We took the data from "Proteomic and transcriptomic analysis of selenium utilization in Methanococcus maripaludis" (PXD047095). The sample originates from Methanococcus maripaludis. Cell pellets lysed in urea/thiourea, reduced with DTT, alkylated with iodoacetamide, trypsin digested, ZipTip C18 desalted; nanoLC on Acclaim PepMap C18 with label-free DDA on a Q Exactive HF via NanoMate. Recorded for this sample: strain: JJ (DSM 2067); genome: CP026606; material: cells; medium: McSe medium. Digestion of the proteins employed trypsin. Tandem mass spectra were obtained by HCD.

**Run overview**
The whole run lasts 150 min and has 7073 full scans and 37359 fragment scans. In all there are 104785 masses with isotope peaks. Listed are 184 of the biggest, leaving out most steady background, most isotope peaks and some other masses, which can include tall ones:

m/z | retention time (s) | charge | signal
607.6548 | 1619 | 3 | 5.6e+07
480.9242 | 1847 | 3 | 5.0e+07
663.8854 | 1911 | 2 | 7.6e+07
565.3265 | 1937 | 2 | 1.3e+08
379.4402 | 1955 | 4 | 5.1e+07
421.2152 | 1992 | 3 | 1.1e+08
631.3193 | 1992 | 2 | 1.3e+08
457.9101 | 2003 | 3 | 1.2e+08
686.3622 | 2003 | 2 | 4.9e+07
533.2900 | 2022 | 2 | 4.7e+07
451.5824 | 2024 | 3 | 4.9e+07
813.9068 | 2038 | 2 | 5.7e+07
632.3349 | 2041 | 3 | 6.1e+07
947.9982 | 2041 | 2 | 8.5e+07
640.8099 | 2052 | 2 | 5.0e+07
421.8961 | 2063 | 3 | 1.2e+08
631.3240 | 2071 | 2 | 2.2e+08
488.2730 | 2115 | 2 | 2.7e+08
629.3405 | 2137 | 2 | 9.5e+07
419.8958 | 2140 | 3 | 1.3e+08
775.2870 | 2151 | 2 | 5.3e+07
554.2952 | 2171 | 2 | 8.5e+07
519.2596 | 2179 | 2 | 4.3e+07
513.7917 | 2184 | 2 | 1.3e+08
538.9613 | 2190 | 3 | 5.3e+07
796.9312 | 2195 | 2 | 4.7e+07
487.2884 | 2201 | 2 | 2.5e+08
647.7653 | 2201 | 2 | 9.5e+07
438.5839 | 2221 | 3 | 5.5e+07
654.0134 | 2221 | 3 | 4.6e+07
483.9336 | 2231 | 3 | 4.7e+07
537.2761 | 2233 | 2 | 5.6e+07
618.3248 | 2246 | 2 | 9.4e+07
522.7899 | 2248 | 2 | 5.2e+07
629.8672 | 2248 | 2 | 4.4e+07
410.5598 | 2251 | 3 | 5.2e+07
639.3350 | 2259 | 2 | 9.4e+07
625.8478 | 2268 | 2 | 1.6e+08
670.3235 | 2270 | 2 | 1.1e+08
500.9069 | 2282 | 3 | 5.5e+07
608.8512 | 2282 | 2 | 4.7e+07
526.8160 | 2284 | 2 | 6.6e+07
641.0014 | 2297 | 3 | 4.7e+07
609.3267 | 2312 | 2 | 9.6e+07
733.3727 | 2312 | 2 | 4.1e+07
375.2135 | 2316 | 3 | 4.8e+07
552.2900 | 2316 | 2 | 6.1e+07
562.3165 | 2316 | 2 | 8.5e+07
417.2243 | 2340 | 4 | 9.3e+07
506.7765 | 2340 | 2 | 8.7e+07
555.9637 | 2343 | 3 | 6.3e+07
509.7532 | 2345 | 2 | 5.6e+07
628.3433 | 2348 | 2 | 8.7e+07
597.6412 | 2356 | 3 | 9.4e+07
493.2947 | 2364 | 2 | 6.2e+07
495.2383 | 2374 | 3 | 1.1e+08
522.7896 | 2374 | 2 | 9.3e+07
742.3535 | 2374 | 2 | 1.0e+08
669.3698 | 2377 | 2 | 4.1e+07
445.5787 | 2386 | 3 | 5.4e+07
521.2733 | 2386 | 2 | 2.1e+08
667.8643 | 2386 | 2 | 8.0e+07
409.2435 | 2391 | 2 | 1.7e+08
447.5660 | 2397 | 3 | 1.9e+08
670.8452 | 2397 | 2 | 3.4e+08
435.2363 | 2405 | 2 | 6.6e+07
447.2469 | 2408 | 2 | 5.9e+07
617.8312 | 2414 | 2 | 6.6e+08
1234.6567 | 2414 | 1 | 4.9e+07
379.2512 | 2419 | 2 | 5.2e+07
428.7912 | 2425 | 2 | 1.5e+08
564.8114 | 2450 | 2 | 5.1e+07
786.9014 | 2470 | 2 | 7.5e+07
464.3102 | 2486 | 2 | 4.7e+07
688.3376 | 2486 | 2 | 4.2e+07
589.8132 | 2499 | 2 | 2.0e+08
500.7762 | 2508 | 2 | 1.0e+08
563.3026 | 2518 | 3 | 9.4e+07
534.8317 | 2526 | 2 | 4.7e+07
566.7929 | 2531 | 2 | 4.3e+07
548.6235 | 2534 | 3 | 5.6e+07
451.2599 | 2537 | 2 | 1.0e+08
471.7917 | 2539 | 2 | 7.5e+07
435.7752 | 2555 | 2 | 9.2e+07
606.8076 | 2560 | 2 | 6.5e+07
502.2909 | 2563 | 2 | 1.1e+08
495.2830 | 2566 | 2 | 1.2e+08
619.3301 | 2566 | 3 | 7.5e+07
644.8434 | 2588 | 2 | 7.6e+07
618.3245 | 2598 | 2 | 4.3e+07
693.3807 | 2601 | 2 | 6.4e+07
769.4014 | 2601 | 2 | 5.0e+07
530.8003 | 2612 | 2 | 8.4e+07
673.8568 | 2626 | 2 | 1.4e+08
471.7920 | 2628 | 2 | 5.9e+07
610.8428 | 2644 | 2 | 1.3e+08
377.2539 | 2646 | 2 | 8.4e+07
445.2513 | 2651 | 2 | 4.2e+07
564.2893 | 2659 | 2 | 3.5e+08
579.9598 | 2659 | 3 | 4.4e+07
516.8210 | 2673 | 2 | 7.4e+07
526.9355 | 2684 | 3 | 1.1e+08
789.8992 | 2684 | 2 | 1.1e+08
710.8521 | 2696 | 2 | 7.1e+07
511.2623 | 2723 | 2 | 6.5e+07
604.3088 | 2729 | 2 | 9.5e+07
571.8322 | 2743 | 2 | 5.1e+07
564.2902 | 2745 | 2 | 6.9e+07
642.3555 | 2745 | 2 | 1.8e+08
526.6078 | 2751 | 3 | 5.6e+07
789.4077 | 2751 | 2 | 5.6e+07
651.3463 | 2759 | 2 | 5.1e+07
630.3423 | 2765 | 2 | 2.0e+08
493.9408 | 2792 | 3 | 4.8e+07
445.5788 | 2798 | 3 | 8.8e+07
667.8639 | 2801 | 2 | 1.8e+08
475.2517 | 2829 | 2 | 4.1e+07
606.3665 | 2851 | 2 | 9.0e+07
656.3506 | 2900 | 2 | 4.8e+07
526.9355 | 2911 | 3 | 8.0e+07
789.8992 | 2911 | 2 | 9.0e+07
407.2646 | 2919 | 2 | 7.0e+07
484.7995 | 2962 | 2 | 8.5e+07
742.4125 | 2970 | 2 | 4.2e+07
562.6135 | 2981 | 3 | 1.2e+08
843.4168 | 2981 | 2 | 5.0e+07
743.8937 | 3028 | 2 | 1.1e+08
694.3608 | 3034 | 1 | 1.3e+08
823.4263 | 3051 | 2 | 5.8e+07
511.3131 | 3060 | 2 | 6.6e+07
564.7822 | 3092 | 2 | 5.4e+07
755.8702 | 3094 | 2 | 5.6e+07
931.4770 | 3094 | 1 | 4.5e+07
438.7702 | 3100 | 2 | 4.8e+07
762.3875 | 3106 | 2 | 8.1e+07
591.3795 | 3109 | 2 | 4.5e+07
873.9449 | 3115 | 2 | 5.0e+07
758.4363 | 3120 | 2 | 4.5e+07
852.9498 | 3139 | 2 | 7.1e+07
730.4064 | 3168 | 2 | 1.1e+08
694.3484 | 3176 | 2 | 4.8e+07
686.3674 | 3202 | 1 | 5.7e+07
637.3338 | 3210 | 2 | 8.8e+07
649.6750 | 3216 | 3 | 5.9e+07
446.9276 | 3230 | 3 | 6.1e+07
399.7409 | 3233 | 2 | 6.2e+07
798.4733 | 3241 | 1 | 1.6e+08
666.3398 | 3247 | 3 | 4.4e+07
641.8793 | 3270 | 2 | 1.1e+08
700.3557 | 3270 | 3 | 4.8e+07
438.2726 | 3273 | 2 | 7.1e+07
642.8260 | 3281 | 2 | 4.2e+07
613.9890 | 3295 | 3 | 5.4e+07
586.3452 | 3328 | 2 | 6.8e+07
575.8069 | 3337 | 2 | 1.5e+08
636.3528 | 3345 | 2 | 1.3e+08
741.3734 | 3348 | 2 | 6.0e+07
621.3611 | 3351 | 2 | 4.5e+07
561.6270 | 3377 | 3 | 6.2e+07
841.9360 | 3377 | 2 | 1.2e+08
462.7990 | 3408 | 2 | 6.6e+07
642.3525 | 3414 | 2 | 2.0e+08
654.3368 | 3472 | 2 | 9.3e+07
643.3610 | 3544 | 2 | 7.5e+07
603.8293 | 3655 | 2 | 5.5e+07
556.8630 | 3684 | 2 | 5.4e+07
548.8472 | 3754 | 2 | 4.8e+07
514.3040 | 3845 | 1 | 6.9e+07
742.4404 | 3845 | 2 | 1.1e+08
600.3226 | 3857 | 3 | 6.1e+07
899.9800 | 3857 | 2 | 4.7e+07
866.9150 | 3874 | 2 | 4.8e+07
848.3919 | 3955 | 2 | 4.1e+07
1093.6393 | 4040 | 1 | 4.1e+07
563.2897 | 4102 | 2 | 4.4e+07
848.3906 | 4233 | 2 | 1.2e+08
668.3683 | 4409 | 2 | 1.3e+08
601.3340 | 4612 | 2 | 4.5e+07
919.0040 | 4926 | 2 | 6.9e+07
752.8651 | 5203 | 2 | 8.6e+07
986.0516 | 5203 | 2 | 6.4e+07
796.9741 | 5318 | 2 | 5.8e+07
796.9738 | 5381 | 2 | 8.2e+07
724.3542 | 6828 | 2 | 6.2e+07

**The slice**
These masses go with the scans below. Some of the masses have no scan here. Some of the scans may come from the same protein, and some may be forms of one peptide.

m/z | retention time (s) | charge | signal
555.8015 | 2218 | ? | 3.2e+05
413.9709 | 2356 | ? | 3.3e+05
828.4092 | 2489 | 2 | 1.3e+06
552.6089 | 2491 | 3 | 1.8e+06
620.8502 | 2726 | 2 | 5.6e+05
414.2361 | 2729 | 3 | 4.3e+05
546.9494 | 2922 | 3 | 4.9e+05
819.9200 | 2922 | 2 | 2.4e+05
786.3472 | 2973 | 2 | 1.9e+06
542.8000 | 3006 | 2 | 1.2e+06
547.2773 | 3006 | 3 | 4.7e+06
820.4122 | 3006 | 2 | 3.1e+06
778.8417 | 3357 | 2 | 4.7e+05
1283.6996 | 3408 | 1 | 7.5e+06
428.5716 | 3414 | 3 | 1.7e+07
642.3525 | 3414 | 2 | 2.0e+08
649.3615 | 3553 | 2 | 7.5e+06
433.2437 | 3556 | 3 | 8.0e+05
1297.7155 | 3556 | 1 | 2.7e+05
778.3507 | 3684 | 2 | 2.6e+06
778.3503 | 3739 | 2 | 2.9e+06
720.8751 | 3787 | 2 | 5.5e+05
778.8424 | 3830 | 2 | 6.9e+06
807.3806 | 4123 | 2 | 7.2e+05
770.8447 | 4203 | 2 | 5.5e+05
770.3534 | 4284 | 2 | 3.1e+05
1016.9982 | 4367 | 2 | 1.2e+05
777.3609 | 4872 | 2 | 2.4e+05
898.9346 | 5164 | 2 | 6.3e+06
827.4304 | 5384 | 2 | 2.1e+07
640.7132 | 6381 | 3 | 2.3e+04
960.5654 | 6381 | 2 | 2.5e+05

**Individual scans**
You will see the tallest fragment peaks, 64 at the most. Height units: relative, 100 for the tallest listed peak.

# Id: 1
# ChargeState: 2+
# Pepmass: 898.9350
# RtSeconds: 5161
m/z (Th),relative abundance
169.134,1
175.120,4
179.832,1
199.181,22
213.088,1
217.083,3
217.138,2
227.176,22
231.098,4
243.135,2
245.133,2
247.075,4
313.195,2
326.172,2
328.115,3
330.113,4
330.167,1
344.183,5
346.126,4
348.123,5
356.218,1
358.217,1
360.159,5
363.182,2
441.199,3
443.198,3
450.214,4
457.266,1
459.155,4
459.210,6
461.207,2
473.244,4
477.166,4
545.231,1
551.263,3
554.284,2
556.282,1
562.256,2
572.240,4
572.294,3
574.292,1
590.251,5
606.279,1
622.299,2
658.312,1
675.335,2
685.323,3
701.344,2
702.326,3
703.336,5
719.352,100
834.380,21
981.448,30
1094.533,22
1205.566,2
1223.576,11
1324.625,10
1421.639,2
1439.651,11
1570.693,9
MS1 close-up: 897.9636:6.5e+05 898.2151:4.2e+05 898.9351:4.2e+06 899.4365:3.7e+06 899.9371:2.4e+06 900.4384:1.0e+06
Peak identities: 175.120 [y1 +R], 363.182 [y3 +GM], 450.214 [y4 +S], 551.263 [y5 +T], 622.299 [y6 +A], 719.352 [y7 +P], 834.380 [y8 +D], 981.448 [y9 +F], 1094.533 [y10 +L], 1223.576 [y11 +E], 1324.625 [y12 +T], 1439.651 [y13 +D], 1570.693 [y14 +M], 227.176 [b2 +IL], 358.217 [b3 +M], 473.244 [b4 +D], 574.292 [b5 +T], 703.336 [b6 +E], 701.344 [y7-18], 702.326 [y7-17], 1205.566 [y11-18], 1421.639 [y13-18], 556.282 [b5-18], 685.323 [b6-18], 199.181 [a2], 213.088 [DP internal], 217.083 [DT internal], 217.138 [LM-28 internal], 231.098 [TE internal], 243.135 [EL internal], 245.133 [LM internal], 247.075 [MD internal], 326.172 [TEL-18 internal], 328.115 [DTE-18 internal], 330.113 [MDT-18 internal], 344.183 [TEL internal], 346.126 [DTE internal], 348.123 [MDT internal], 360.159 [LMD internal], 459.210 [DTEL internal], 461.207 [LMDT internal], 477.166 [MDTE internal]
Proposed sequence: ILMDTELFDPATSGMR (secure)

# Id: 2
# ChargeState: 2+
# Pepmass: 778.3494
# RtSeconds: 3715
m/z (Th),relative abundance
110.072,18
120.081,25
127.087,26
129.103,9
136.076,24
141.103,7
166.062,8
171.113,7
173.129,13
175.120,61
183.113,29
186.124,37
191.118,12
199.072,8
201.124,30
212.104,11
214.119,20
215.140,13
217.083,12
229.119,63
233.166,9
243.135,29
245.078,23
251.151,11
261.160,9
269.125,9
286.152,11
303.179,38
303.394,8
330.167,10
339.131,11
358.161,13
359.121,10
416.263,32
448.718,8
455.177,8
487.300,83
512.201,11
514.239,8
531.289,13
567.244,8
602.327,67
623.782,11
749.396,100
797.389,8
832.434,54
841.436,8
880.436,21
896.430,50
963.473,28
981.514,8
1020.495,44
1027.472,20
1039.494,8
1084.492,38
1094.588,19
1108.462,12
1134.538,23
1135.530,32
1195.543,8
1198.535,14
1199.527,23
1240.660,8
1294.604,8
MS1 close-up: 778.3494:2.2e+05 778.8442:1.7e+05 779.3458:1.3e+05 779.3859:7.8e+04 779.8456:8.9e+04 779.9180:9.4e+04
Peak identities: 175.120 [y1 +R], 303.179 [y2 +Q], 416.263 [y3 +L], 487.300 [y4 +A], 602.327 [y5 +D], 749.396 [y6 +F], 896.430 [y7 +M(ox)], 448.718 [y7(2+)], 1027.472 [y8 +M], 514.239 [y8(2+)], 1084.492 [y9 +G], 1198.535 [y10 +N], 229.119 [b2 +LD], 358.161 [b3 +E], 286.152 [y2-17], 832.434 [y7-64], 963.473 [y8-64], 1020.495 [y9-64], 1134.538 [y10-64], 455.177 [b4-17], 512.201 [b5-17], 201.124 [a2], 330.167 [a3], 217.083 [DE-28 internal], 245.078 [DE internal], 359.121 [DEN internal], 120.081 [immonium F]
Proposed sequence: LDENGMM(ox)FDALQR (favoured) or LDENGM(ox)MFDALQR (outside chance)

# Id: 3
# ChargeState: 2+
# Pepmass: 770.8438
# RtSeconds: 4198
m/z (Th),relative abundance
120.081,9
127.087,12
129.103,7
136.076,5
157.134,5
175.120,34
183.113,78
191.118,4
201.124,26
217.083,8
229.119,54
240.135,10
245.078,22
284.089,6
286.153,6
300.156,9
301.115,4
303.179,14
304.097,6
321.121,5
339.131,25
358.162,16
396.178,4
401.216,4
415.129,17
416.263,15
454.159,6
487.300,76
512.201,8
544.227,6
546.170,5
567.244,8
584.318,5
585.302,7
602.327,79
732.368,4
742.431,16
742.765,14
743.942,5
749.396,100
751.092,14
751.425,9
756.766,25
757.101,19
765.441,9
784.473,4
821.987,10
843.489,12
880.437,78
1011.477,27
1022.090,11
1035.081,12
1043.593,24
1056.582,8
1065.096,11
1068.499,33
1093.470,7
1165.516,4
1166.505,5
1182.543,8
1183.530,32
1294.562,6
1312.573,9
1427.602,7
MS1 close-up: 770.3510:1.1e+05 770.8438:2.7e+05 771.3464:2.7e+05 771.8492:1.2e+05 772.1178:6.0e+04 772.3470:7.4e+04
Peak identities: 175.120 [y1 +R], 303.179 [y2 +Q], 416.263 [y3 +L], 487.300 [y4 +A], 602.327 [y5 +D], 749.396 [y6 +F], 880.437 [y7 +M], 1011.477 [y8 +M], 1068.499 [y9 +G], 1183.530 [y10 +N(deam)], 1312.573 [y11 +E], 1427.602 [y12 +D], 229.119 [b2 +LD], 358.162 [b3 +E], 286.153 [y2-17], 584.318 [y5-18], 585.302 [y5-17], 732.368 [y6-17], 1165.516 [y10-18], 1166.505 [y10-17], 1294.562 [y11-18], 512.201 [b5-18], 201.124 [a2], 217.083 [DE-28 internal], 245.078 [DE internal], 300.156 [DAL internal], 304.097 [N(deam)GM internal], 120.081 [immonium F]
Proposed sequence: LDEN(deam)GMMFDALQR (secure)

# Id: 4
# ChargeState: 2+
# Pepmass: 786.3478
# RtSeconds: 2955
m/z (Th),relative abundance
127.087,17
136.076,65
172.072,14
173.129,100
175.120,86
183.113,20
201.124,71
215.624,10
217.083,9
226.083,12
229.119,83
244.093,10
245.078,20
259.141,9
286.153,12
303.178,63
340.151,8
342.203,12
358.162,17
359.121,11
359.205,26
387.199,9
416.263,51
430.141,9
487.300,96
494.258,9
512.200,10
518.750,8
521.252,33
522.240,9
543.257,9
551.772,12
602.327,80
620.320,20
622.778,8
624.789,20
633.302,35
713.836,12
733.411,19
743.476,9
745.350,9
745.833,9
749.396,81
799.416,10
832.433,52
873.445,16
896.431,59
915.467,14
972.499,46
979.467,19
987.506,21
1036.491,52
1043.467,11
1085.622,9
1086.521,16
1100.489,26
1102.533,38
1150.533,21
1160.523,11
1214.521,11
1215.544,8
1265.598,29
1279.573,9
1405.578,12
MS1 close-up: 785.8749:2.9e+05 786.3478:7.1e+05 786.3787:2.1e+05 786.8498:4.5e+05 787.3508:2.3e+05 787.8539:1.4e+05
Compared with scan 3, the neutral mass is about 31.01 Da heavier. Shared peaks include that scan's b2, b3, y1, y2, y3, y4, y5 and y6.
Peak identities: 175.120 [y1 +R], 303.178 [y2 +Q], 416.263 [y3 +L], 487.300 [y4 +A], 602.327 [y5 +D], 749.396 [y6 +F], 896.431 [y7 +M(ox)], 1043.467 [y8 +M(ox)], 522.240 [y8(2+)], 1100.489 [y9 +G], 229.119 [b2 +LD], 358.162 [b3 +E], 286.153 [y2-17], 832.433 [y7-64], 979.467 [y8-64], 1036.491 [y9-64], 1150.533 [y10-64], 1279.573 [y11-64], 340.151 [b3-18], 512.200 [b5-17], 201.124 [a2], 172.072 [NG internal], 217.083 [DE-28 internal], 226.083 [EN-18 internal], 244.093 [EN internal], 245.078 [DE internal], 359.121 [DEN internal]
Proposed sequence: LDENGM(ox)M(ox)FDALQR (secure)

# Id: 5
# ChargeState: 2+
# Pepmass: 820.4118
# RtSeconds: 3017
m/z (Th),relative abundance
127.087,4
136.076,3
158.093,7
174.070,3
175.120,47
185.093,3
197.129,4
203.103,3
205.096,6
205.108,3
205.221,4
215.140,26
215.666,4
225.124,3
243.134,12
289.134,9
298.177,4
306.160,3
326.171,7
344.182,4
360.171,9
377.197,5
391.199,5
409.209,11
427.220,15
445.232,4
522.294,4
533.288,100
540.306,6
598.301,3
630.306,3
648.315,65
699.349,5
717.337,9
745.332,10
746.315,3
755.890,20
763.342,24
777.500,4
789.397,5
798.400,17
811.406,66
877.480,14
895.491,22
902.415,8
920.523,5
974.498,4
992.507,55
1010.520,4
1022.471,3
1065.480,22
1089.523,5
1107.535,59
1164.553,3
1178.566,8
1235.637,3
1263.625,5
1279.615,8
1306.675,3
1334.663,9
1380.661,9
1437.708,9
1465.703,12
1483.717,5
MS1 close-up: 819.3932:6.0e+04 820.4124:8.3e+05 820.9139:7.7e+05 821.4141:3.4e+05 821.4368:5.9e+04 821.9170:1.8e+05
Peak identities: 175.120 [y1 +R], 306.160 [y2 +M], 377.197 [y3 +A], 533.288 [y5 +GV], 648.315 [y6 +D], 763.342 [y7 +N(deam)], 598.301 [y10(2+) +IYR], 699.349 [y12(2+) +TT], 755.890 [y13(2+) +I], 243.134 [b2 +EI], 344.182 [b3 +T], 445.232 [b4 +T], 877.480 [b7 +IYR], 992.507 [b8 +N(deam)], 1107.535 [b9 +D], 1164.553 [b10 +G], 1263.625 [b11 +V], 1334.663 [b12 +A], 1465.703 [b13 +M], 158.093 [y1-17], 289.134 [y2-17], 360.171 [y3-17], 630.306 [y6-18], 745.332 [y7-18], 746.315 [y7-17], 902.415 [y8-17], 1065.480 [y9-17], 1178.566 [y10-17], 1279.615 [y11-17], 1380.661 [y12-17], 225.124 [b2-18], 326.171 [b3-18], 427.220 [b4-18], 540.306 [b5-18], 974.498 [b8-18], 1089.523 [b9-18], 215.140 [a2], 1235.637 [a11], 1306.675 [a12], 1437.708 [a13], 811.406 [precursor-18(2+)], 185.093 [TT-18 internal], 203.103 [TT internal], 136.076 [immonium Y]
Proposed sequence: EITTIYRN(deam)DGVAMR (secure)

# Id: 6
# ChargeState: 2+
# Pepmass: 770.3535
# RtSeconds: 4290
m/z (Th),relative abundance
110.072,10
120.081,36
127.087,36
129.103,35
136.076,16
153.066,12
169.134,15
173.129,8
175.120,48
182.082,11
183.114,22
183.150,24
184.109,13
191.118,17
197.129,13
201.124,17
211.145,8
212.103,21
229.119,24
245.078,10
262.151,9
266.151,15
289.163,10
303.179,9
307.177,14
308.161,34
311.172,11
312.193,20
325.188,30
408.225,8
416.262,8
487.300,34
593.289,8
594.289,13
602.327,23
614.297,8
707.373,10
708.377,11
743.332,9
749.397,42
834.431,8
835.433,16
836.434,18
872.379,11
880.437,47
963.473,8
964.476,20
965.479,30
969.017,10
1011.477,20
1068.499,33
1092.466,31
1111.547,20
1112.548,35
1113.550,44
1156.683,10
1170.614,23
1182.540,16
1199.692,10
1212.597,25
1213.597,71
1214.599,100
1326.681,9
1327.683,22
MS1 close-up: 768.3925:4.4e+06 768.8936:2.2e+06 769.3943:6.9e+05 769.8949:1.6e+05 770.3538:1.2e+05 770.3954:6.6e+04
Relative to scan 3, the neutral mass is about 0.98 Da lighter. Recurring here: scan 3's y2, y3, y4, y5, y6, y7, y8 and y9. Shifted by that mass: that scan's y10 to 1182.540.
Peak identities: 175.120 [y1 +R], 303.179 [y2 +Q], 416.262 [y3 +L], 487.300 [y4 +A], 602.327 [y5 +D], 749.397 [y6 +F], 880.437 [y7 +M], 1011.477 [y8 +M], 1068.499 [y9 +G], 1182.540 [y10 +N], 229.119 [b2 +LD], 201.124 [a2], 120.081 [immonium F]
Proposed sequence: LDENGMMFDALQR (secure)

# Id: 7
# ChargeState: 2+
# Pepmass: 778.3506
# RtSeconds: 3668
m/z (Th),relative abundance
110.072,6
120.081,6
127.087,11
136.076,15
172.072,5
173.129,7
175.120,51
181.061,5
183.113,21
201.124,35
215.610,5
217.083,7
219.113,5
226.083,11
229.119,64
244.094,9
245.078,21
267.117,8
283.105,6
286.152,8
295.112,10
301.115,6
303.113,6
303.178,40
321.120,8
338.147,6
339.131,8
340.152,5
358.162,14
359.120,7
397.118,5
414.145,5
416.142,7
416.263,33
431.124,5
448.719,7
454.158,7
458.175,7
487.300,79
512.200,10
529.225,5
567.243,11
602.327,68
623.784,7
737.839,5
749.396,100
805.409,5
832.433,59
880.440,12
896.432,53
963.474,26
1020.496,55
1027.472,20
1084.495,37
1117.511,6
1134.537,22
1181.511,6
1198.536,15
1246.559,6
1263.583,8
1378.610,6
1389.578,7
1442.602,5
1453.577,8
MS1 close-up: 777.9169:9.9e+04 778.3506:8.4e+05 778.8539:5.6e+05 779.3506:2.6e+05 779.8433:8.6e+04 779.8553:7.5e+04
Relative to scan 4, the neutral mass is about 15.99 Da lighter. The peaks in common include scan 4's b3, y1, y2, y3, y4, y5, y6 and y7. Shifted by that mass: that scan's y8 to 1027.472, y9 to 1084.495.
Peak identities: 175.120 [y1 +R], 303.178 [y2 +Q], 416.263 [y3 +L], 487.300 [y4 +A], 602.327 [y5 +D], 749.396 [y6 +F], 896.432 [y7 +M(ox)], 448.719 [y7(2+)], 1027.472 [y8 +M], 1084.495 [y9 +G], 1198.536 [y10 +N], 1442.602 [y12 +DE], 229.119 [b2 +LD], 358.162 [b3 +E], 529.225 [b5 +NG], 286.152 [y2-17], 832.433 [y7-64], 963.474 [y8-64], 1020.496 [y9-64], 1134.537 [y10-64], 1181.511 [y10-17], 1263.583 [y11-64], 1378.610 [y12-64], 340.152 [b3-18], 512.200 [b5-17], 201.124 [a2], 172.072 [NG internal], 217.083 [DE-28 internal], 226.083 [EN-18 internal], 244.094 [EN internal], 245.078 [DE internal], 267.117 [M(ox)F-28 internal], 283.105 [ENG-18 internal], 295.112 [M(ox)F internal], 301.115 [ENG internal], 303.113 [NGM internal], 359.120 [DEN internal], 416.142 [DENG internal], 120.081 [immonium F]
Proposed sequence: LDENGMM(ox)FDALQR (favoured) or LDENGM(ox)MFDALQR (outside chance)

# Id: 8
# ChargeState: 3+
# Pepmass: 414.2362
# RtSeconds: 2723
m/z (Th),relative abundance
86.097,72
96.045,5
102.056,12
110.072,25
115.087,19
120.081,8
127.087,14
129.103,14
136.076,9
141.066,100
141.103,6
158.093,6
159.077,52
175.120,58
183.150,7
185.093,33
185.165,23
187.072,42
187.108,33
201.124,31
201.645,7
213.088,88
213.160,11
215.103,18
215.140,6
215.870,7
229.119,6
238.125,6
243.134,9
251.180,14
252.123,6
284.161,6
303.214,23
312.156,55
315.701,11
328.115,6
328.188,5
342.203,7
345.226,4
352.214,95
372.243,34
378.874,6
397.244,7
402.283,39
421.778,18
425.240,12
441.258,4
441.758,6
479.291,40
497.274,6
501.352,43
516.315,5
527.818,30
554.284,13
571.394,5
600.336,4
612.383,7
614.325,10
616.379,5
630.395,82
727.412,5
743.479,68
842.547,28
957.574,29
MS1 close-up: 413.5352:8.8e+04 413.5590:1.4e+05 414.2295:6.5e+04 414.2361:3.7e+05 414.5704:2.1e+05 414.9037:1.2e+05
Peak identities: 175.120 [y1 +R], 303.214 [y2 +K], 402.283 [y3 +V], 201.645 [y3(2+)], 501.352 [y4 +V], 251.180 [y4(2+)], 630.395 [y5 +E], 315.701 [y5(2+)], 743.479 [y6 +I], 372.243 [y6(2+)], 842.547 [y7 +V], 421.778 [y7(2+)], 957.574 [y8 +D], 479.291 [y8(2+)], 527.818 [y9(2+) +P], 352.214 [y9(3+)], 187.072 [b2 +AD], 158.093 [y1-17], 612.383 [y5-18], 159.077 [a2], 185.093 [DP-28 internal], 185.165 [VI-28 internal], 187.108 [DV-28 internal], 201.124 [EV-28 internal], 213.088 [DP internal], 213.160 [VI internal], 215.103 [DV internal], 215.140 [IE-28 internal], 229.119 [EV internal], 243.134 [IE internal], 312.156 [PDV internal], 328.115 [DPD internal], 328.188 [DVI internal], 342.203 [VIE internal], 425.240 [PDVI internal], 554.284 [PDVIE internal], 86.097 [immonium L/I], 102.056 [immonium E]
Proposed sequence: ADPDVIEVVKR (secure)

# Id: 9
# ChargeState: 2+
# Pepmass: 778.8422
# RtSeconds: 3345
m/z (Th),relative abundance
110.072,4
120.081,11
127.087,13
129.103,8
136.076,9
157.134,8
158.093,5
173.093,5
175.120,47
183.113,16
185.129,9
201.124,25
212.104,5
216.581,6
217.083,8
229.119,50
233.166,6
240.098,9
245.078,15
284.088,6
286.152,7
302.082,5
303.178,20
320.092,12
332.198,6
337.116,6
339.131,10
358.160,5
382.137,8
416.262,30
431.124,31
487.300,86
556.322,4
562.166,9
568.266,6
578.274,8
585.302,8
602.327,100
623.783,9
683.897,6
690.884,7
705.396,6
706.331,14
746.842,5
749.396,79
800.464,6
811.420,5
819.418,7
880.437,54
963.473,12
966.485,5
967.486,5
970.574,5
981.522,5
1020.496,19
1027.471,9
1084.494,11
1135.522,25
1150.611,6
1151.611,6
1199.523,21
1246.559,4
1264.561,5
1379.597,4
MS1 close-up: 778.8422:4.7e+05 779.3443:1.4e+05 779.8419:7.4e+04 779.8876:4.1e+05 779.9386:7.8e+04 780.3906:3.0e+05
Relative to scan 4, the neutral mass is about 15.01 Da lighter. The peaks in common include that scan's b2, b3, y1, y2, y3, y4, y5 and y6.
Peak identities: 175.120 [y1 +R], 303.178 [y2 +Q], 416.262 [y3 +L], 487.300 [y4 +A], 602.327 [y5 +D], 749.396 [y6 +F], 880.437 [y7 +M], 1027.471 [y8 +M(ox)], 1084.494 [y9 +G], 1199.523 [y10 +N(deam)], 229.119 [b2 +LD], 358.160 [b3 +E], 158.093 [y1-17], 286.152 [y2-17], 585.302 [y5-17], 963.473 [y8-64], 1020.496 [y9-64], 1135.522 [y10-64], 1264.561 [y11-64], 1379.597 [y12-64], 201.124 [a2], 746.842 [precursor-64(2+)], 157.134 [AL-28 internal], 185.129 [AL internal], 217.083 [DE-28 internal], 245.078 [DE internal], 320.092 [N(deam)GM(ox) internal], 120.081 [immonium F]
Proposed sequence: LDEN(deam)GM(ox)MFDALQR (secure)

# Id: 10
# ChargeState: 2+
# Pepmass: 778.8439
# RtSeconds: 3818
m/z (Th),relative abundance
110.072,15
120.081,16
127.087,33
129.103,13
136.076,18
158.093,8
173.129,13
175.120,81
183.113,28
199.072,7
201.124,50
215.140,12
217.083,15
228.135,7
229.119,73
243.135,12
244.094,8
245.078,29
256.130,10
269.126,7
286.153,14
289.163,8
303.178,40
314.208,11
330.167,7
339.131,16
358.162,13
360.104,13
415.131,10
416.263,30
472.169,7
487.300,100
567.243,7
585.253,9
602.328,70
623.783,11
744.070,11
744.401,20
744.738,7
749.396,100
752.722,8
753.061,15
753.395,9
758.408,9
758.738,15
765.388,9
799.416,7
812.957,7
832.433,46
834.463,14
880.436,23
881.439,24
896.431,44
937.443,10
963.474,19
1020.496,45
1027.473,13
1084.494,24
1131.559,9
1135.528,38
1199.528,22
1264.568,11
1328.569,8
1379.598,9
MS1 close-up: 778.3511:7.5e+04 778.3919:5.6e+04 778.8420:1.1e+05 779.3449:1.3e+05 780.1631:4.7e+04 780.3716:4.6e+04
Same precursor as scan 9, but 8 min later. The peaks in common include that scan's y3, y4, y5, y6, y7, y8, y9 and y10.
Peak identities: 175.120 [y1 +R], 303.178 [y2 +Q], 416.263 [y3 +L], 487.300 [y4 +A], 602.328 [y5 +D], 749.396 [y6 +F], 880.436 [y7 +M], 1027.473 [y8 +M(ox)], 1084.494 [y9 +G], 1199.528 [y10 +N(deam)], 1328.569 [y11 +E], 229.119 [b2 +LD], 358.162 [b3 +E], 158.093 [y1-17], 286.153 [y2-17], 963.474 [y8-64], 1020.496 [y9-64], 1135.528 [y10-64], 1264.568 [y11-64], 1379.598 [y12-64], 201.124 [a2], 330.167 [a3], 217.083 [DE-28 internal], 245.078 [DE internal], 360.104 [DEN(deam) internal], 120.081 [immonium F], 881.439 [y7 iso1]
Proposed sequence: LDEN(deam)GM(ox)MFDALQR (uncertain) or LDEN(deam)GMM(ox)FDALQR (uncertain)

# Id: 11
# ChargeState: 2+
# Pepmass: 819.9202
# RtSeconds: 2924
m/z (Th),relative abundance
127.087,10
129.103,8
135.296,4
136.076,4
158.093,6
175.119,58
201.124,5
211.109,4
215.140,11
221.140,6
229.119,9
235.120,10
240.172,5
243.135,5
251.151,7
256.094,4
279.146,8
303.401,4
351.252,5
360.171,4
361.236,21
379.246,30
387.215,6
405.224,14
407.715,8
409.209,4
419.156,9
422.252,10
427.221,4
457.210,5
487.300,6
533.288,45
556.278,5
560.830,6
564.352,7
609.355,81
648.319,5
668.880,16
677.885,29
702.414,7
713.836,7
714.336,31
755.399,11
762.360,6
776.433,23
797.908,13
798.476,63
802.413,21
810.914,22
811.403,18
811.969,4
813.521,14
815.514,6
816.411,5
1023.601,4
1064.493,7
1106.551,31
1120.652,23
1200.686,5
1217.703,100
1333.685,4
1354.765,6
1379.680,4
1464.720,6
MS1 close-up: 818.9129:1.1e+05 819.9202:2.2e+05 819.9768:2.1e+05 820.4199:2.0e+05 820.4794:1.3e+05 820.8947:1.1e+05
Against scan 5, the neutral mass is about 0.98 Da lighter. Recurring here: scan 5's b2, y1, y5 and y6. Moved by the same mass, divided by the ion's charge: that scan's b9 to 1106.551, b12 to 1333.685, b13 to 1464.720, y7 to 762.360, y13(2+) to 755.399.
Peak identities: 175.119 [y1 +R], 533.288 [y5], 648.319 [y6 +D], 762.360 [y7 +N], 755.399 [y13(2+)], 243.135 [b2 +EI], 1106.551 [b9], 1333.685 [b12 +GVA], 1464.720 [b13 +M], 158.093 [y1-17], 360.171 [y3-17], 1064.493 [y9-17], 1379.680 [y12-17], 427.221 [b4-18], 215.140 [a2], 810.914 [precursor-18(2+)], 811.403 [precursor-17(2+)], 136.076 [immonium Y]
Proposed sequence: EITTIYRNDGVAMR (secure)

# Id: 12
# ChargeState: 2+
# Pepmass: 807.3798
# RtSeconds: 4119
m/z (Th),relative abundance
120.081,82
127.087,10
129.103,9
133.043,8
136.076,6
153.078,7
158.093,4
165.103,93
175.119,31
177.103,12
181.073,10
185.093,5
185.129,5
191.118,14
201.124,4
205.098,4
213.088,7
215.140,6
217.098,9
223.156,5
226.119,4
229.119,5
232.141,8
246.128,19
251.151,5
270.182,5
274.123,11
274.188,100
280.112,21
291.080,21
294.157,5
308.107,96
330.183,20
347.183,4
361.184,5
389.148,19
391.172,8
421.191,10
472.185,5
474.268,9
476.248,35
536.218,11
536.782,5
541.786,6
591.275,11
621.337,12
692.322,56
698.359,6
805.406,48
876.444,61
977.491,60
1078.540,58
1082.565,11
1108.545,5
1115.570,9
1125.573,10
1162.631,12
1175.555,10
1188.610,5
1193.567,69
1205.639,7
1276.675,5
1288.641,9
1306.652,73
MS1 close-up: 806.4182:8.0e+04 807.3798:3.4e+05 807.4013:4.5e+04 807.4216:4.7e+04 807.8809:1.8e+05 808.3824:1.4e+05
Peak identities: 175.119 [y1 +R], 274.188 [y2 +V], 476.248 [y4 +SD], 591.275 [y5 +D], 692.322 [y6 +T], 805.406 [y7 +I], 876.444 [y8 +A], 977.491 [y9 +T], 1078.540 [y10 +T], 1193.567 [y11 +D], 1306.652 [y12 +L], 308.107 [b2 +FC(cam)], 421.191 [b3 +L], 536.218 [b4 +D], 158.093 [y1-17], 1175.555 [y11-18], 1288.641 [y12-18], 280.112 [a2], 185.129 [AI internal], 201.124 [LD-28 internal], 215.140 [IT internal], 229.119 [LD internal], 246.128 [C(cam)L-28 internal], 274.123 [C(cam)L internal], 389.148 [C(cam)LD internal], 120.081 [immonium F], 133.043 [immonium C(cam)]
Proposed sequence: FC(cam)LDTTAITDSDVR (secure)

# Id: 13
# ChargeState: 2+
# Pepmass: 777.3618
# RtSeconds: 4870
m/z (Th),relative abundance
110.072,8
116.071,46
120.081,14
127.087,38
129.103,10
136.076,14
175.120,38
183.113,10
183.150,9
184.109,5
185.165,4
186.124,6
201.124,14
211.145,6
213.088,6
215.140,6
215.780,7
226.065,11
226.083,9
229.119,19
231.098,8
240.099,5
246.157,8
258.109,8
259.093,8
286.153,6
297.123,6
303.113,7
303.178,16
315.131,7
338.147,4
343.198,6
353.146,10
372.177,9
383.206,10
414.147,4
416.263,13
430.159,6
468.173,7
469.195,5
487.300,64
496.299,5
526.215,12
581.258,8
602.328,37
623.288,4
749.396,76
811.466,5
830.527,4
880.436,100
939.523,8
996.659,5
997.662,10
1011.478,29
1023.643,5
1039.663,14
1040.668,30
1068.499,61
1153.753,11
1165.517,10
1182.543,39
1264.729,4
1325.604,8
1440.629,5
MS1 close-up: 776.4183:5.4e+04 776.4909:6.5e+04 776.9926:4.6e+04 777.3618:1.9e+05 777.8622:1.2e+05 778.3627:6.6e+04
Compared with scan 6, the neutral mass is about 14.02 Da heavier. Shared peaks include that scan's y3, y4, y5, y6, y7, y8, y9 and y10.
Peak identities: 175.120 [y1 +R], 303.178 [y2 +Q], 416.263 [y3 +L], 487.300 [y4 +A], 602.328 [y5 +D], 749.396 [y6 +F], 880.436 [y7 +M], 1011.478 [y8 +M], 1068.499 [y9 +G], 1182.543 [y10 +N], 1325.604 [y11 +E(me)], 1440.629 [y12 +D], 229.119 [b2 +LD], 372.177 [b3 +E(me)], 286.153 [y2-17], 1165.517 [y10-17], 469.195 [b4-17], 526.215 [b5-17], 201.124 [a2], 231.098 [DE(me)-28 internal], 240.099 [E(me)N-18 internal], 258.109 [E(me)N internal], 259.093 [DE(me) internal], 297.123 [E(me)NG-18 internal], 303.113 [NGM internal], 315.131 [E(me)NG internal], 430.159 [DE(me)NG internal], 120.081 [immonium F]
Proposed sequence: LDE(me)NGMMFDALQR (probable)

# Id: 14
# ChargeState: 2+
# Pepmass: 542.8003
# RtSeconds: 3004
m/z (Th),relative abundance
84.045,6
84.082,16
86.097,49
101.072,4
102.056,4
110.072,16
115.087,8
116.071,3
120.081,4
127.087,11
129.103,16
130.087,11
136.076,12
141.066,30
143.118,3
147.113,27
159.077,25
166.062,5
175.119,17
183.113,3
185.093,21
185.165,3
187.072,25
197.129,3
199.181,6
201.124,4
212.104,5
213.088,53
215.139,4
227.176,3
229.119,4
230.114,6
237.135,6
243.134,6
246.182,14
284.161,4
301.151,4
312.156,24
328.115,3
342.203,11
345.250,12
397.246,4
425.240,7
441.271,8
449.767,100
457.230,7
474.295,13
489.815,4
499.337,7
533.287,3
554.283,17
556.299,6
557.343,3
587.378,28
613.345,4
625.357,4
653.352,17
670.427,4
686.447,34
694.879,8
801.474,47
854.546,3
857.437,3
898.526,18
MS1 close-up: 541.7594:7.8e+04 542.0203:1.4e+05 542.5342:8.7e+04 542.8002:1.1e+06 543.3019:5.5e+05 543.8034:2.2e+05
Compared with scan 8, the neutral mass is about 156.10 Da lighter. The peaks in common include scan 8's b2. Shifted by that mass: scan 8's y2 to 147.113 (y1 here), y3 to 246.182 (y2 here), y4 to 345.250 (y3 here), y5 to 474.295 (y4 here), y6 to 587.378 (y5 here).
Peak identities: 147.113 [y1 +K], 246.182 [y2 +V], 345.250 [y3 +V], 474.295 [y4 +E], 587.378 [y5 +I], 686.447 [y6 +V], 801.474 [y7 +D], 898.526 [y8 +P], 449.767 [y8(2+)], 187.072 [b2 +AD], 129.103 [y1-18], 130.087 [y1-17], 159.077 [a2], 185.093 [DP-28 internal], 201.124 [EV-28 internal], 213.088 [DP internal], 215.139 [IE-28 internal], 229.119 [EV internal], 243.134 [IE internal], 312.156 [PDV internal], 328.115 [DPD internal], 342.203 [VIE internal], 425.240 [PDVI internal], 441.271 [VIEV internal], 457.230 [DVIE internal], 554.283 [PDVIE internal], 653.352 [PDVIEV internal], 84.045 [immonium E-18], 84.082 [immonium K-17], 86.097 [immonium L/I], 102.056 [immonium E]
Proposed sequence: ADPDVIEVVK (secure)

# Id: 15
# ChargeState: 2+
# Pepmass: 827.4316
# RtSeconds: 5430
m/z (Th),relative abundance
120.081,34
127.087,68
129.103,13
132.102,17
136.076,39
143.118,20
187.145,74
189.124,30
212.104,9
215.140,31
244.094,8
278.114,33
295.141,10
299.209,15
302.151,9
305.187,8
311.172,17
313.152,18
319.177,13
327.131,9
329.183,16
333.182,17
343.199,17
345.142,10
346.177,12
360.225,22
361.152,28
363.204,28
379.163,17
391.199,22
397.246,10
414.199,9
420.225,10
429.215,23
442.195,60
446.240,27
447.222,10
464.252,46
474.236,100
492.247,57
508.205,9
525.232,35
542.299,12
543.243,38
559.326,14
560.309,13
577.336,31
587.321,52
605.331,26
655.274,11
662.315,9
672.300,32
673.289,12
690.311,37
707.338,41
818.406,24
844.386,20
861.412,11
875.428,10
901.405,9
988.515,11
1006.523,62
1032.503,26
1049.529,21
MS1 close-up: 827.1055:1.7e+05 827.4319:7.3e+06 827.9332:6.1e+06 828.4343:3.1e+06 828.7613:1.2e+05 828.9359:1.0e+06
Peak identities: 132.102 [y1 +L], 189.124 [y2 +G], 360.225 [y3 +K(carb)], 1049.529 [y9], 215.140 [b2 +TL], 329.183 [b4 +GG], 492.247 [b5 +Y], 605.331 [b6 +I], 343.199 [y3-17], 1032.503 [y9-17], 311.172 [b4-18], 474.236 [b5-18], 587.321 [b6-18], 187.145 [a2], 464.252 [a5], 577.336 [a6], 278.114 [GGY internal], 295.141 [PTN-18 internal], 313.152 [PTN internal], 327.131 [TNE-18 internal], 345.142 [TNE internal], 391.199 [LGGY internal], 420.225 [TFK(carb) internal], 442.195 [PTNE internal], 543.243 [PTNET internal], 690.311 [PTNETF internal], 120.081 [immonium F], 136.076 [immonium Y]
Proposed sequence: TLGGYIPTNETFK(carb)GL (probable)

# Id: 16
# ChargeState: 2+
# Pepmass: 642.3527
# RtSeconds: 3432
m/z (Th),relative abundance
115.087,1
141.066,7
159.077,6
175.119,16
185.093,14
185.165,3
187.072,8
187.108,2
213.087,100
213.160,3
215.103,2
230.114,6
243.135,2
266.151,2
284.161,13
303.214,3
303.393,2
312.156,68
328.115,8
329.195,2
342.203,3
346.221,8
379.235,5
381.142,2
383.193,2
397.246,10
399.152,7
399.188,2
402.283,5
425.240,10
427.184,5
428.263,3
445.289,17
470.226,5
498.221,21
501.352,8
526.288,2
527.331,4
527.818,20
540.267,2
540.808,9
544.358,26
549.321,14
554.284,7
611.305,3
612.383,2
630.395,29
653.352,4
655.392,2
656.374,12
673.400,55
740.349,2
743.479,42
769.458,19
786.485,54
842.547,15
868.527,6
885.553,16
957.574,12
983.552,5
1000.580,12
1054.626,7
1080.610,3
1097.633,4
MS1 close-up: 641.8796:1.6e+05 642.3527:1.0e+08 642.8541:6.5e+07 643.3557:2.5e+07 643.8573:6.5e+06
Relative to scan 8, this peptide measures about 43.00 Da heavier. The peaks in common include scan 8's b2 and y1. Moved by the same mass: scan 8's y2 to 346.221, y3 to 445.289, y4 to 544.358, y5 to 673.400, y6 to 786.485.
Peak identities: 175.119 [y1 +R], 346.221 [y2 +K(carb)], 445.289 [y3 +V], 544.358 [y4 +V], 673.400 [y5 +E], 786.485 [y6 +I], 885.553 [y7 +V], 1000.580 [y8 +D], 1097.633 [y9 +P], 549.321 [y9(2+)], 187.072 [b2 +AD], 399.152 [b4 +PD], 498.221 [b5 +V], 611.305 [b6 +I], 740.349 [b7 +E], 329.195 [y2-17], 428.263 [y3-17], 527.331 [y4-17], 655.392 [y5-18], 656.374 [y5-17], 769.458 [y6-17], 868.527 [y7-17], 983.552 [y8-17], 1080.610 [y9-17], 540.808 [y9-17(2+)], 381.142 [b4-18], 159.077 [a2], 470.226 [a5], 185.093 [DP-28 internal], 185.165 [VI-28 internal], 187.108 [DV-28 internal], 213.087 [DP internal], 213.160 [VI internal], 215.103 [DV internal], 243.135 [IE internal], 312.156 [PDV internal], 328.115 [DPD internal], 342.203 [VIE internal], 425.240 [PDVI internal], 427.184 [DPDV internal], 554.284 [PDVIE internal], 653.352 [PDVIEV internal]
Proposed sequence: ADPDVIEVVK(carb)R (probable)

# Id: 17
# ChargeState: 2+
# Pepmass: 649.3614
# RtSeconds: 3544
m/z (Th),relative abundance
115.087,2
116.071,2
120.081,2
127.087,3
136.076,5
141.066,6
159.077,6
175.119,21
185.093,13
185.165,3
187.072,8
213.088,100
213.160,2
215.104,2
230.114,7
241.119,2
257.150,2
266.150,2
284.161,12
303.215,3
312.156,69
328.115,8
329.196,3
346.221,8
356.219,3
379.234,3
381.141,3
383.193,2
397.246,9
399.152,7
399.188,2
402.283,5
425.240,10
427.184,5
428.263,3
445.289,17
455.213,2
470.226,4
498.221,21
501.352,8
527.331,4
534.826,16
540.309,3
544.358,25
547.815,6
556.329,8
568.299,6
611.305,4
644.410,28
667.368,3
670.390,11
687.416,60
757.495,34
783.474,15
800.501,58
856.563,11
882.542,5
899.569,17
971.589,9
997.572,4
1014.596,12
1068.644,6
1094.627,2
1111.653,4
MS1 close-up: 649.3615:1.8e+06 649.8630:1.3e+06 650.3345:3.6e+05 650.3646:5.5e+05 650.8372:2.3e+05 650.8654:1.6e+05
Relative to scan 8, this peptide measures about 57.02 Da heavier. The peaks in common include that scan's b2, y1, y2, y3 and y4. Moved by the same mass, divided by the ion's charge: that scan's y5 to 687.416, y6 to 800.501, y7 to 899.569, y8 to 1014.596, y9(2+) to 556.329.
Peak identities: 175.119 [y1 +R], 303.215 [y2 +K], 402.283 [y3 +V], 501.352 [y4 +V], 687.416 [y5 +E(cam)], 800.501 [y6 +I], 899.569 [y7 +V], 1014.596 [y8 +D], 1111.653 [y9 +P], 556.329 [y9(2+)], 187.072 [b2 +AD], 399.152 [b4 +PD], 498.221 [b5 +V], 611.305 [b6 +I], 670.390 [y5-17], 783.474 [y6-17], 882.542 [y7-17], 997.572 [y8-17], 1094.627 [y9-17], 547.815 [y9-17(2+)], 381.141 [b4-18], 159.077 [a2], 470.226 [a5], 312.156 [PDV internal], 328.115 [DPD internal], 425.240 [PDVI internal], 427.184 [DPDV internal]
Proposed sequence: ADPDVIE(cam)VVKR (probable)

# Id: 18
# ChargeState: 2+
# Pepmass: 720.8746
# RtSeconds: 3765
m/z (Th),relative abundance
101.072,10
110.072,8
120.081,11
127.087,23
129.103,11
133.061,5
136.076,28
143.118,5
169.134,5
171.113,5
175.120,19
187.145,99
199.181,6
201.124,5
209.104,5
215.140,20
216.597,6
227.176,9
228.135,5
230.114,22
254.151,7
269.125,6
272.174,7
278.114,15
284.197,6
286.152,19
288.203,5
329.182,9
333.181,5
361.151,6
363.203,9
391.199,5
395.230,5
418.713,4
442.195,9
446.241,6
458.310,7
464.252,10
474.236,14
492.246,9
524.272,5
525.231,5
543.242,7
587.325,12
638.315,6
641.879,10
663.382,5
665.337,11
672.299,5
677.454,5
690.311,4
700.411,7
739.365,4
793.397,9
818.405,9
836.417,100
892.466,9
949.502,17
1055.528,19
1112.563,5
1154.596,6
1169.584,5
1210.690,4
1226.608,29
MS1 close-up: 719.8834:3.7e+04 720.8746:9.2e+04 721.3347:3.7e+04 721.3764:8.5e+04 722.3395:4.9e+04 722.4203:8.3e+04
Relative to scan 15, this peptide measures about 213.11 Da lighter. Shared peaks include scan 15's b2, b4 and b5. Shifted by that mass: that scan's y9 to 836.417 (y7 here).
Peak identities: 395.230 [y3 +TFK], 524.272 [y4 +E], 638.315 [y5 +N], 739.365 [y6 +T], 836.417 [y7 +P], 418.713 [y7(2+)], 949.502 [y8 +I], 1112.563 [y9 +Y], 1169.584 [y10 +G], 1226.608 [y11 +G], 215.140 [b2 +TL], 329.182 [b4 +GG], 492.246 [b5 +Y], 129.103 [y1-18], 818.405 [y7-18], 254.151 [b3-18], 474.236 [b5-18], 587.325 [b6-18], 187.145 [a2], 464.252 [a5], 143.118 [LG-28 internal], 171.113 [LG internal], 228.135 [LGG internal], 278.114 [GGY internal], 391.199 [LGGY internal], 442.195 [PTNE internal], 543.242 [PTNET internal], 690.311 [PTNETF internal], 120.081 [immonium F], 136.076 [immonium Y]
Proposed sequence: TLGGYIPTNETFK (secure)

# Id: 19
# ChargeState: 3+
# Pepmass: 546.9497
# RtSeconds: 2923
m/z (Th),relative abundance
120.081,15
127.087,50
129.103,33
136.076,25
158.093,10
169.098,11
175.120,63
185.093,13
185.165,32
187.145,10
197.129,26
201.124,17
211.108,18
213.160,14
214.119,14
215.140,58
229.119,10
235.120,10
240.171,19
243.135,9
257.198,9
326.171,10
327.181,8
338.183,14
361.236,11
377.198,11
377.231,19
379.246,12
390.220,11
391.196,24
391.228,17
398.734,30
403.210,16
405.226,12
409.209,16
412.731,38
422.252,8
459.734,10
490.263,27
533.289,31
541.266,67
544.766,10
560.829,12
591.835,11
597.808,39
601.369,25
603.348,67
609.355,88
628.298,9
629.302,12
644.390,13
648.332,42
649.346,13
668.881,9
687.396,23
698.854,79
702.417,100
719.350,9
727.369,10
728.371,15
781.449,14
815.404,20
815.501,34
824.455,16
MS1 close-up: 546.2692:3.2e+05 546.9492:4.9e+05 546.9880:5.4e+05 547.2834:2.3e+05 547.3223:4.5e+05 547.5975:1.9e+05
Same neutral mass as scan 11, in a different charge state and at about the same time. Shared peaks include scan 11's b2, y1 and y5.
Peak identities: 175.120 [y1 +R], 377.198 [y3 +AM], 533.289 [y5 +GV], 459.734 [y8(2+) +RND], 541.266 [y9(2+) +Y], 597.808 [y10(2+) +I], 648.332 [y11(2+) +T], 698.854 [y12(2+) +T], 243.135 [b2 +EI], 158.093 [y1-17], 326.171 [b3-18], 215.140 [a2], 136.076 [immonium Y]
Proposed sequence: EITTIYRNDGVAMR (secure)

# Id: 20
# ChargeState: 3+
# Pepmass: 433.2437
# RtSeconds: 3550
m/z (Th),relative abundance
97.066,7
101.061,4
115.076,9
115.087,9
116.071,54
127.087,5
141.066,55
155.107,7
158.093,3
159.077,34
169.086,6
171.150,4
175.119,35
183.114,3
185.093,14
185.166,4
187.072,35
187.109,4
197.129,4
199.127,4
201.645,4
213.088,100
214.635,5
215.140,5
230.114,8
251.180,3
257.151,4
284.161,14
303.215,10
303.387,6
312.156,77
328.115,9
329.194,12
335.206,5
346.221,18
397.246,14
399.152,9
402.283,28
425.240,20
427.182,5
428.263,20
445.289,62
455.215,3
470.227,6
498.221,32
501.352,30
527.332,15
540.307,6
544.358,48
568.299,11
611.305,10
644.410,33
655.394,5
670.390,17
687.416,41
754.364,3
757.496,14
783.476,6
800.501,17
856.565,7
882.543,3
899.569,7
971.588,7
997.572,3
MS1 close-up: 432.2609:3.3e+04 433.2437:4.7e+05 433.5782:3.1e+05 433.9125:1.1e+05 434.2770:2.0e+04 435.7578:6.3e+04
Same neutral mass as scan 17, at another charge and at about the same time. Recurring here: that scan's b6, y1, y2, y3, y4, y5, y6 and y7.
Peak identities: 175.119 [y1 +R], 303.215 [y2 +K], 402.283 [y3 +V], 201.645 [y3(2+)], 501.352 [y4 +V], 251.180 [y4(2+)], 687.416 [y5 +E(cam)], 800.501 [y6 +I], 899.569 [y7 +V], 187.072 [b2 +AD], 399.152 [b4 +PD], 498.221 [b5 +V], 611.305 [b6 +I], 158.093 [y1-17], 670.390 [y5-17], 335.206 [y5-18(2+)], 783.476 [y6-17], 882.543 [y7-17], 997.572 [y8-17], 159.077 [a2], 470.227 [a5], 312.156 [PDV internal], 328.115 [DPD internal], 425.240 [PDVI internal], 427.182 [DPDV internal]
Proposed sequence: ADPDVIE(cam)VVKR (probable)

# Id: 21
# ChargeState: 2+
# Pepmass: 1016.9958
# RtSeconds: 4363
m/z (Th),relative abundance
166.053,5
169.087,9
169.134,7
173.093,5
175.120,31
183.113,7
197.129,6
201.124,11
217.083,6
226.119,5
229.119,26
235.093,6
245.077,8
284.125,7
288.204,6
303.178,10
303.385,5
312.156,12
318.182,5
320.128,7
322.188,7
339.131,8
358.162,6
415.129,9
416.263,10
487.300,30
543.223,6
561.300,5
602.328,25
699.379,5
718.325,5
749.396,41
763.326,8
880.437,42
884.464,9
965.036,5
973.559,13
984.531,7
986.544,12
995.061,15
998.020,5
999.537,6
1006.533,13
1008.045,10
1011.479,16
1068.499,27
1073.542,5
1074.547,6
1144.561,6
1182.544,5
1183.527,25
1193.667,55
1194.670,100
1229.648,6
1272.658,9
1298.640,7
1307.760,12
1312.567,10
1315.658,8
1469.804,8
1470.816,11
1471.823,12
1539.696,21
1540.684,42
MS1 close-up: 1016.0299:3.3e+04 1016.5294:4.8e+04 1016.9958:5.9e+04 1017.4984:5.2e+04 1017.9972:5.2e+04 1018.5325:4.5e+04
Against scan 6, this peptide measures about 493.28 Da heavier. Recurring here: scan 6's y3, y4, y5, y6, y7, y8, y9 and y10.
Peak identities: 175.120 [y1 +R], 303.178 [y2 +Q], 416.263 [y3 +L], 487.300 [y4 +A], 602.328 [y5 +D], 749.396 [y6 +F], 880.437 [y7 +M], 1011.479 [y8 +M], 1068.499 [y9 +G], 1182.544 [y10 +N], 1539.696 [y13 +LDE], 358.162 [LDE internal]
Proposed sequence: HSLRLDENGMMFDALQR (secure)

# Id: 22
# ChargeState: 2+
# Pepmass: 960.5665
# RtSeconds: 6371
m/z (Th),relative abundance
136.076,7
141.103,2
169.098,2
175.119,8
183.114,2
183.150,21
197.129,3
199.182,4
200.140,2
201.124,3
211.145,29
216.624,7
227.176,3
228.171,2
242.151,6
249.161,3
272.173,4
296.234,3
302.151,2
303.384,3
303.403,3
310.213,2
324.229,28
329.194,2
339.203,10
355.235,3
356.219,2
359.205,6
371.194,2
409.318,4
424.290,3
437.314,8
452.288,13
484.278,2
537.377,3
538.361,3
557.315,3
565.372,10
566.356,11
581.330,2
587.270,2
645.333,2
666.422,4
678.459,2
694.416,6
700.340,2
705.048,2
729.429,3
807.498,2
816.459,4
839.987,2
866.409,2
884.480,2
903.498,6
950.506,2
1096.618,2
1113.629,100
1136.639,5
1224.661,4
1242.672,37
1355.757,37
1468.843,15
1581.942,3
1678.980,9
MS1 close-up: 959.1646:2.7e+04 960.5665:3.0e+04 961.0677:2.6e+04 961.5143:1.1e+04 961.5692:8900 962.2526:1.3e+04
Peak identities: 175.119 [y1 +R], 272.173 [y2 +P], 359.205 [y3 +S], 729.429 [y7], 816.459 [y8 +S], 903.498 [y9 +S], 1113.629 [y11 +PL], 557.315 [y11(2+)], 1242.672 [y12 +E], 1355.757 [y13 +L], 1468.843 [y14 +I], 1678.980 [y16 +PI], 839.987 [y16(2+)], 242.151 [b3 +GAI], 339.203 [b4 +P], 452.288 [b5 +I], 565.372 [b6 +I], 678.459 [b7 +L], 807.498 [b8 +E], 1224.661 [y12-18], 424.290 [a5], 537.377 [a6], 183.114 [LS-18 internal], 183.150 [IP-28 internal], 199.182 [II-28 internal], 201.124 [LS internal], 211.145 [IP internal], 227.176 [II internal], 324.229 [IPI internal], 356.219 [ILE internal], 437.314 [IPII internal], 566.356 [PIILE internal]
Proposed sequence: GAIPIILEPLSSGSLISPR (secure)

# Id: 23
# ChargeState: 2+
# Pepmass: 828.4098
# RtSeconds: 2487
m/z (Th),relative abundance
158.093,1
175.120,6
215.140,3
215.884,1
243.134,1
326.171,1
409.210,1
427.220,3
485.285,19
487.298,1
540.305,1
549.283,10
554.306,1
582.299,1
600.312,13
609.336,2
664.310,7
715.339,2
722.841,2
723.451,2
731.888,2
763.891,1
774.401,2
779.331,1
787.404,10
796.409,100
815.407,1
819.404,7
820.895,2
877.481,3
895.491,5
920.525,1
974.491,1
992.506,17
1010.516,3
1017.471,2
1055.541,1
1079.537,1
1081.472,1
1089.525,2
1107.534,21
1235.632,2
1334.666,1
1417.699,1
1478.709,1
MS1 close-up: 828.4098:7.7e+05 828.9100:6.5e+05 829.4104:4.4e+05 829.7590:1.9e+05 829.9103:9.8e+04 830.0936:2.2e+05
Compared with scan 5, the neutral mass is about 16.00 Da heavier. Recurring here: that scan's b2, b7, b8, b9, b12 and y1. Moved by the same mass, divided by the ion's charge: that scan's y5 to 549.283, y6 to 664.310, y7 to 779.331, y13(2+) to 763.891.
Peak identities: 175.120 [y1 +R], 549.283 [y5], 664.310 [y6 +D], 779.331 [y7 +N(deam)], 763.891 [y13(2+)], 243.134 [b2 +EI], 877.481 [b7], 992.506 [b8 +N(deam)], 1107.534 [b9 +D], 1334.666 [b12 +GVA], 158.093 [y1-17], 485.285 [y5-64], 600.312 [y6-64], 715.339 [y7-64], 1081.472 [y9-17], 731.888 [y13-64(2+)], 326.171 [b3-18], 427.220 [b4-18], 540.305 [b5-18], 974.491 [b8-18], 1089.525 [b9-18], 1417.699 [b13-64], 215.140 [a2], 1079.537 [a9], 796.409 [precursor-64(2+)], 819.404 [precursor-18(2+)]
Proposed sequence: EITTIYRN(deam)DGVAM(ox)R (secure)

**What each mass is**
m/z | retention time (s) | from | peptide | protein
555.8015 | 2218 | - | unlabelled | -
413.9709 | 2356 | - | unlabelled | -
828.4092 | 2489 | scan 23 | EITTIYRN(deam)DGVAM(ox)R | mcrG
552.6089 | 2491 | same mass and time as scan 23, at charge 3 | EITTIYRN(deam)DGVAM(ox)R | mcrG
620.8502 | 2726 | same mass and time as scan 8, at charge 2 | ADPDVIEVVKR | mcrG
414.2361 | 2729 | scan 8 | ADPDVIEVVKR | mcrG
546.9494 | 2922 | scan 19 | EITTIYRNDGVAMR | mcrG
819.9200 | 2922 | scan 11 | EITTIYRNDGVAMR | mcrG
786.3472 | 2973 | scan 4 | LDENGM(ox)M(ox)FDALQR | mcrG
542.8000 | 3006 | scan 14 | ADPDVIEVVK | mcrG
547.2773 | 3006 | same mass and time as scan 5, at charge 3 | EITTIYRN(deam)DGVAMR | mcrG
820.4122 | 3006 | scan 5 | EITTIYRN(deam)DGVAMR | mcrG
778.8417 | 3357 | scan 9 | LDEN(deam)GM(ox)MFDALQR | mcrG
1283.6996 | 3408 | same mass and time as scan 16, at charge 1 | ADPDVIEVVK(carb)R | mcrG
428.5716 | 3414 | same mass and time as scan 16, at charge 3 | ADPDVIEVVK(carb)R | mcrG
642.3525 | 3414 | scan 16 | ADPDVIEVVK(carb)R | mcrG
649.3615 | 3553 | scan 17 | ADPDVIE(cam)VVKR | mcrG
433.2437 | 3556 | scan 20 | ADPDVIE(cam)VVKR | mcrG
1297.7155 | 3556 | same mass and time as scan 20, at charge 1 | ADPDVIE(cam)VVKR | mcrG
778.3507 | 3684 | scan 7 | LDENGMM(ox)FDALQR (site uncertain) | mcrG
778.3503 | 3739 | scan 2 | LDENGMM(ox)FDALQR (site uncertain) | mcrG
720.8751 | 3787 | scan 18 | TLGGYIPTNETFK | mcrG
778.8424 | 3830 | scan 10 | LDEN(deam)GM(ox)MFDALQR (site uncertain) | mcrG
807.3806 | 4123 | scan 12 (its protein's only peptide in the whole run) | FC(cam)LDTTAITDSDVR | MMP1472 (or a close relative) (rests on one peptide)
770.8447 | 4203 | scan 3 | LDEN(deam)GMMFDALQR | mcrG
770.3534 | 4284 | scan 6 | LDENGMMFDALQR | mcrG
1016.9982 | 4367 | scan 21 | HSLRLDENGMMFDALQR | mcrG
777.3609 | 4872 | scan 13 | LDE(me)NGMMFDALQR | mcrG
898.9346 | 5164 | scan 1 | ILMDTELFDPATSGMR | mcrG
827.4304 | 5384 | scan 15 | TLGGYIPTNETFK(carb)GL | mcrG
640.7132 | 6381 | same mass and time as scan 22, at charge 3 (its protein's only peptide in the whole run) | GAIPIILEPLSSGSLISPR | Uroporphyrinogen decarboxylase (A0A8T4H5V4) (rests on one peptide)
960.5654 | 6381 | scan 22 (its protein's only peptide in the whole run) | GAIPIILEPLSSGSLISPR | Uroporphyrinogen decarboxylase (A0A8T4H5V4) (rests on one peptide)

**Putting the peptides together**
- Scans 1, 2, 3, 4, 5, 6, 7, 8, 9, 10, 11, 13, 14, 15, 16, 17, 18, 19, 20, 21 and 23: 8 peptides of Methyl-coenzyme M reductase subunit gamma (mcrG, A0A2L1CBG2). These scans cover residues 140-155, 162-178, 216-240 and 246-260 of its 260 residues.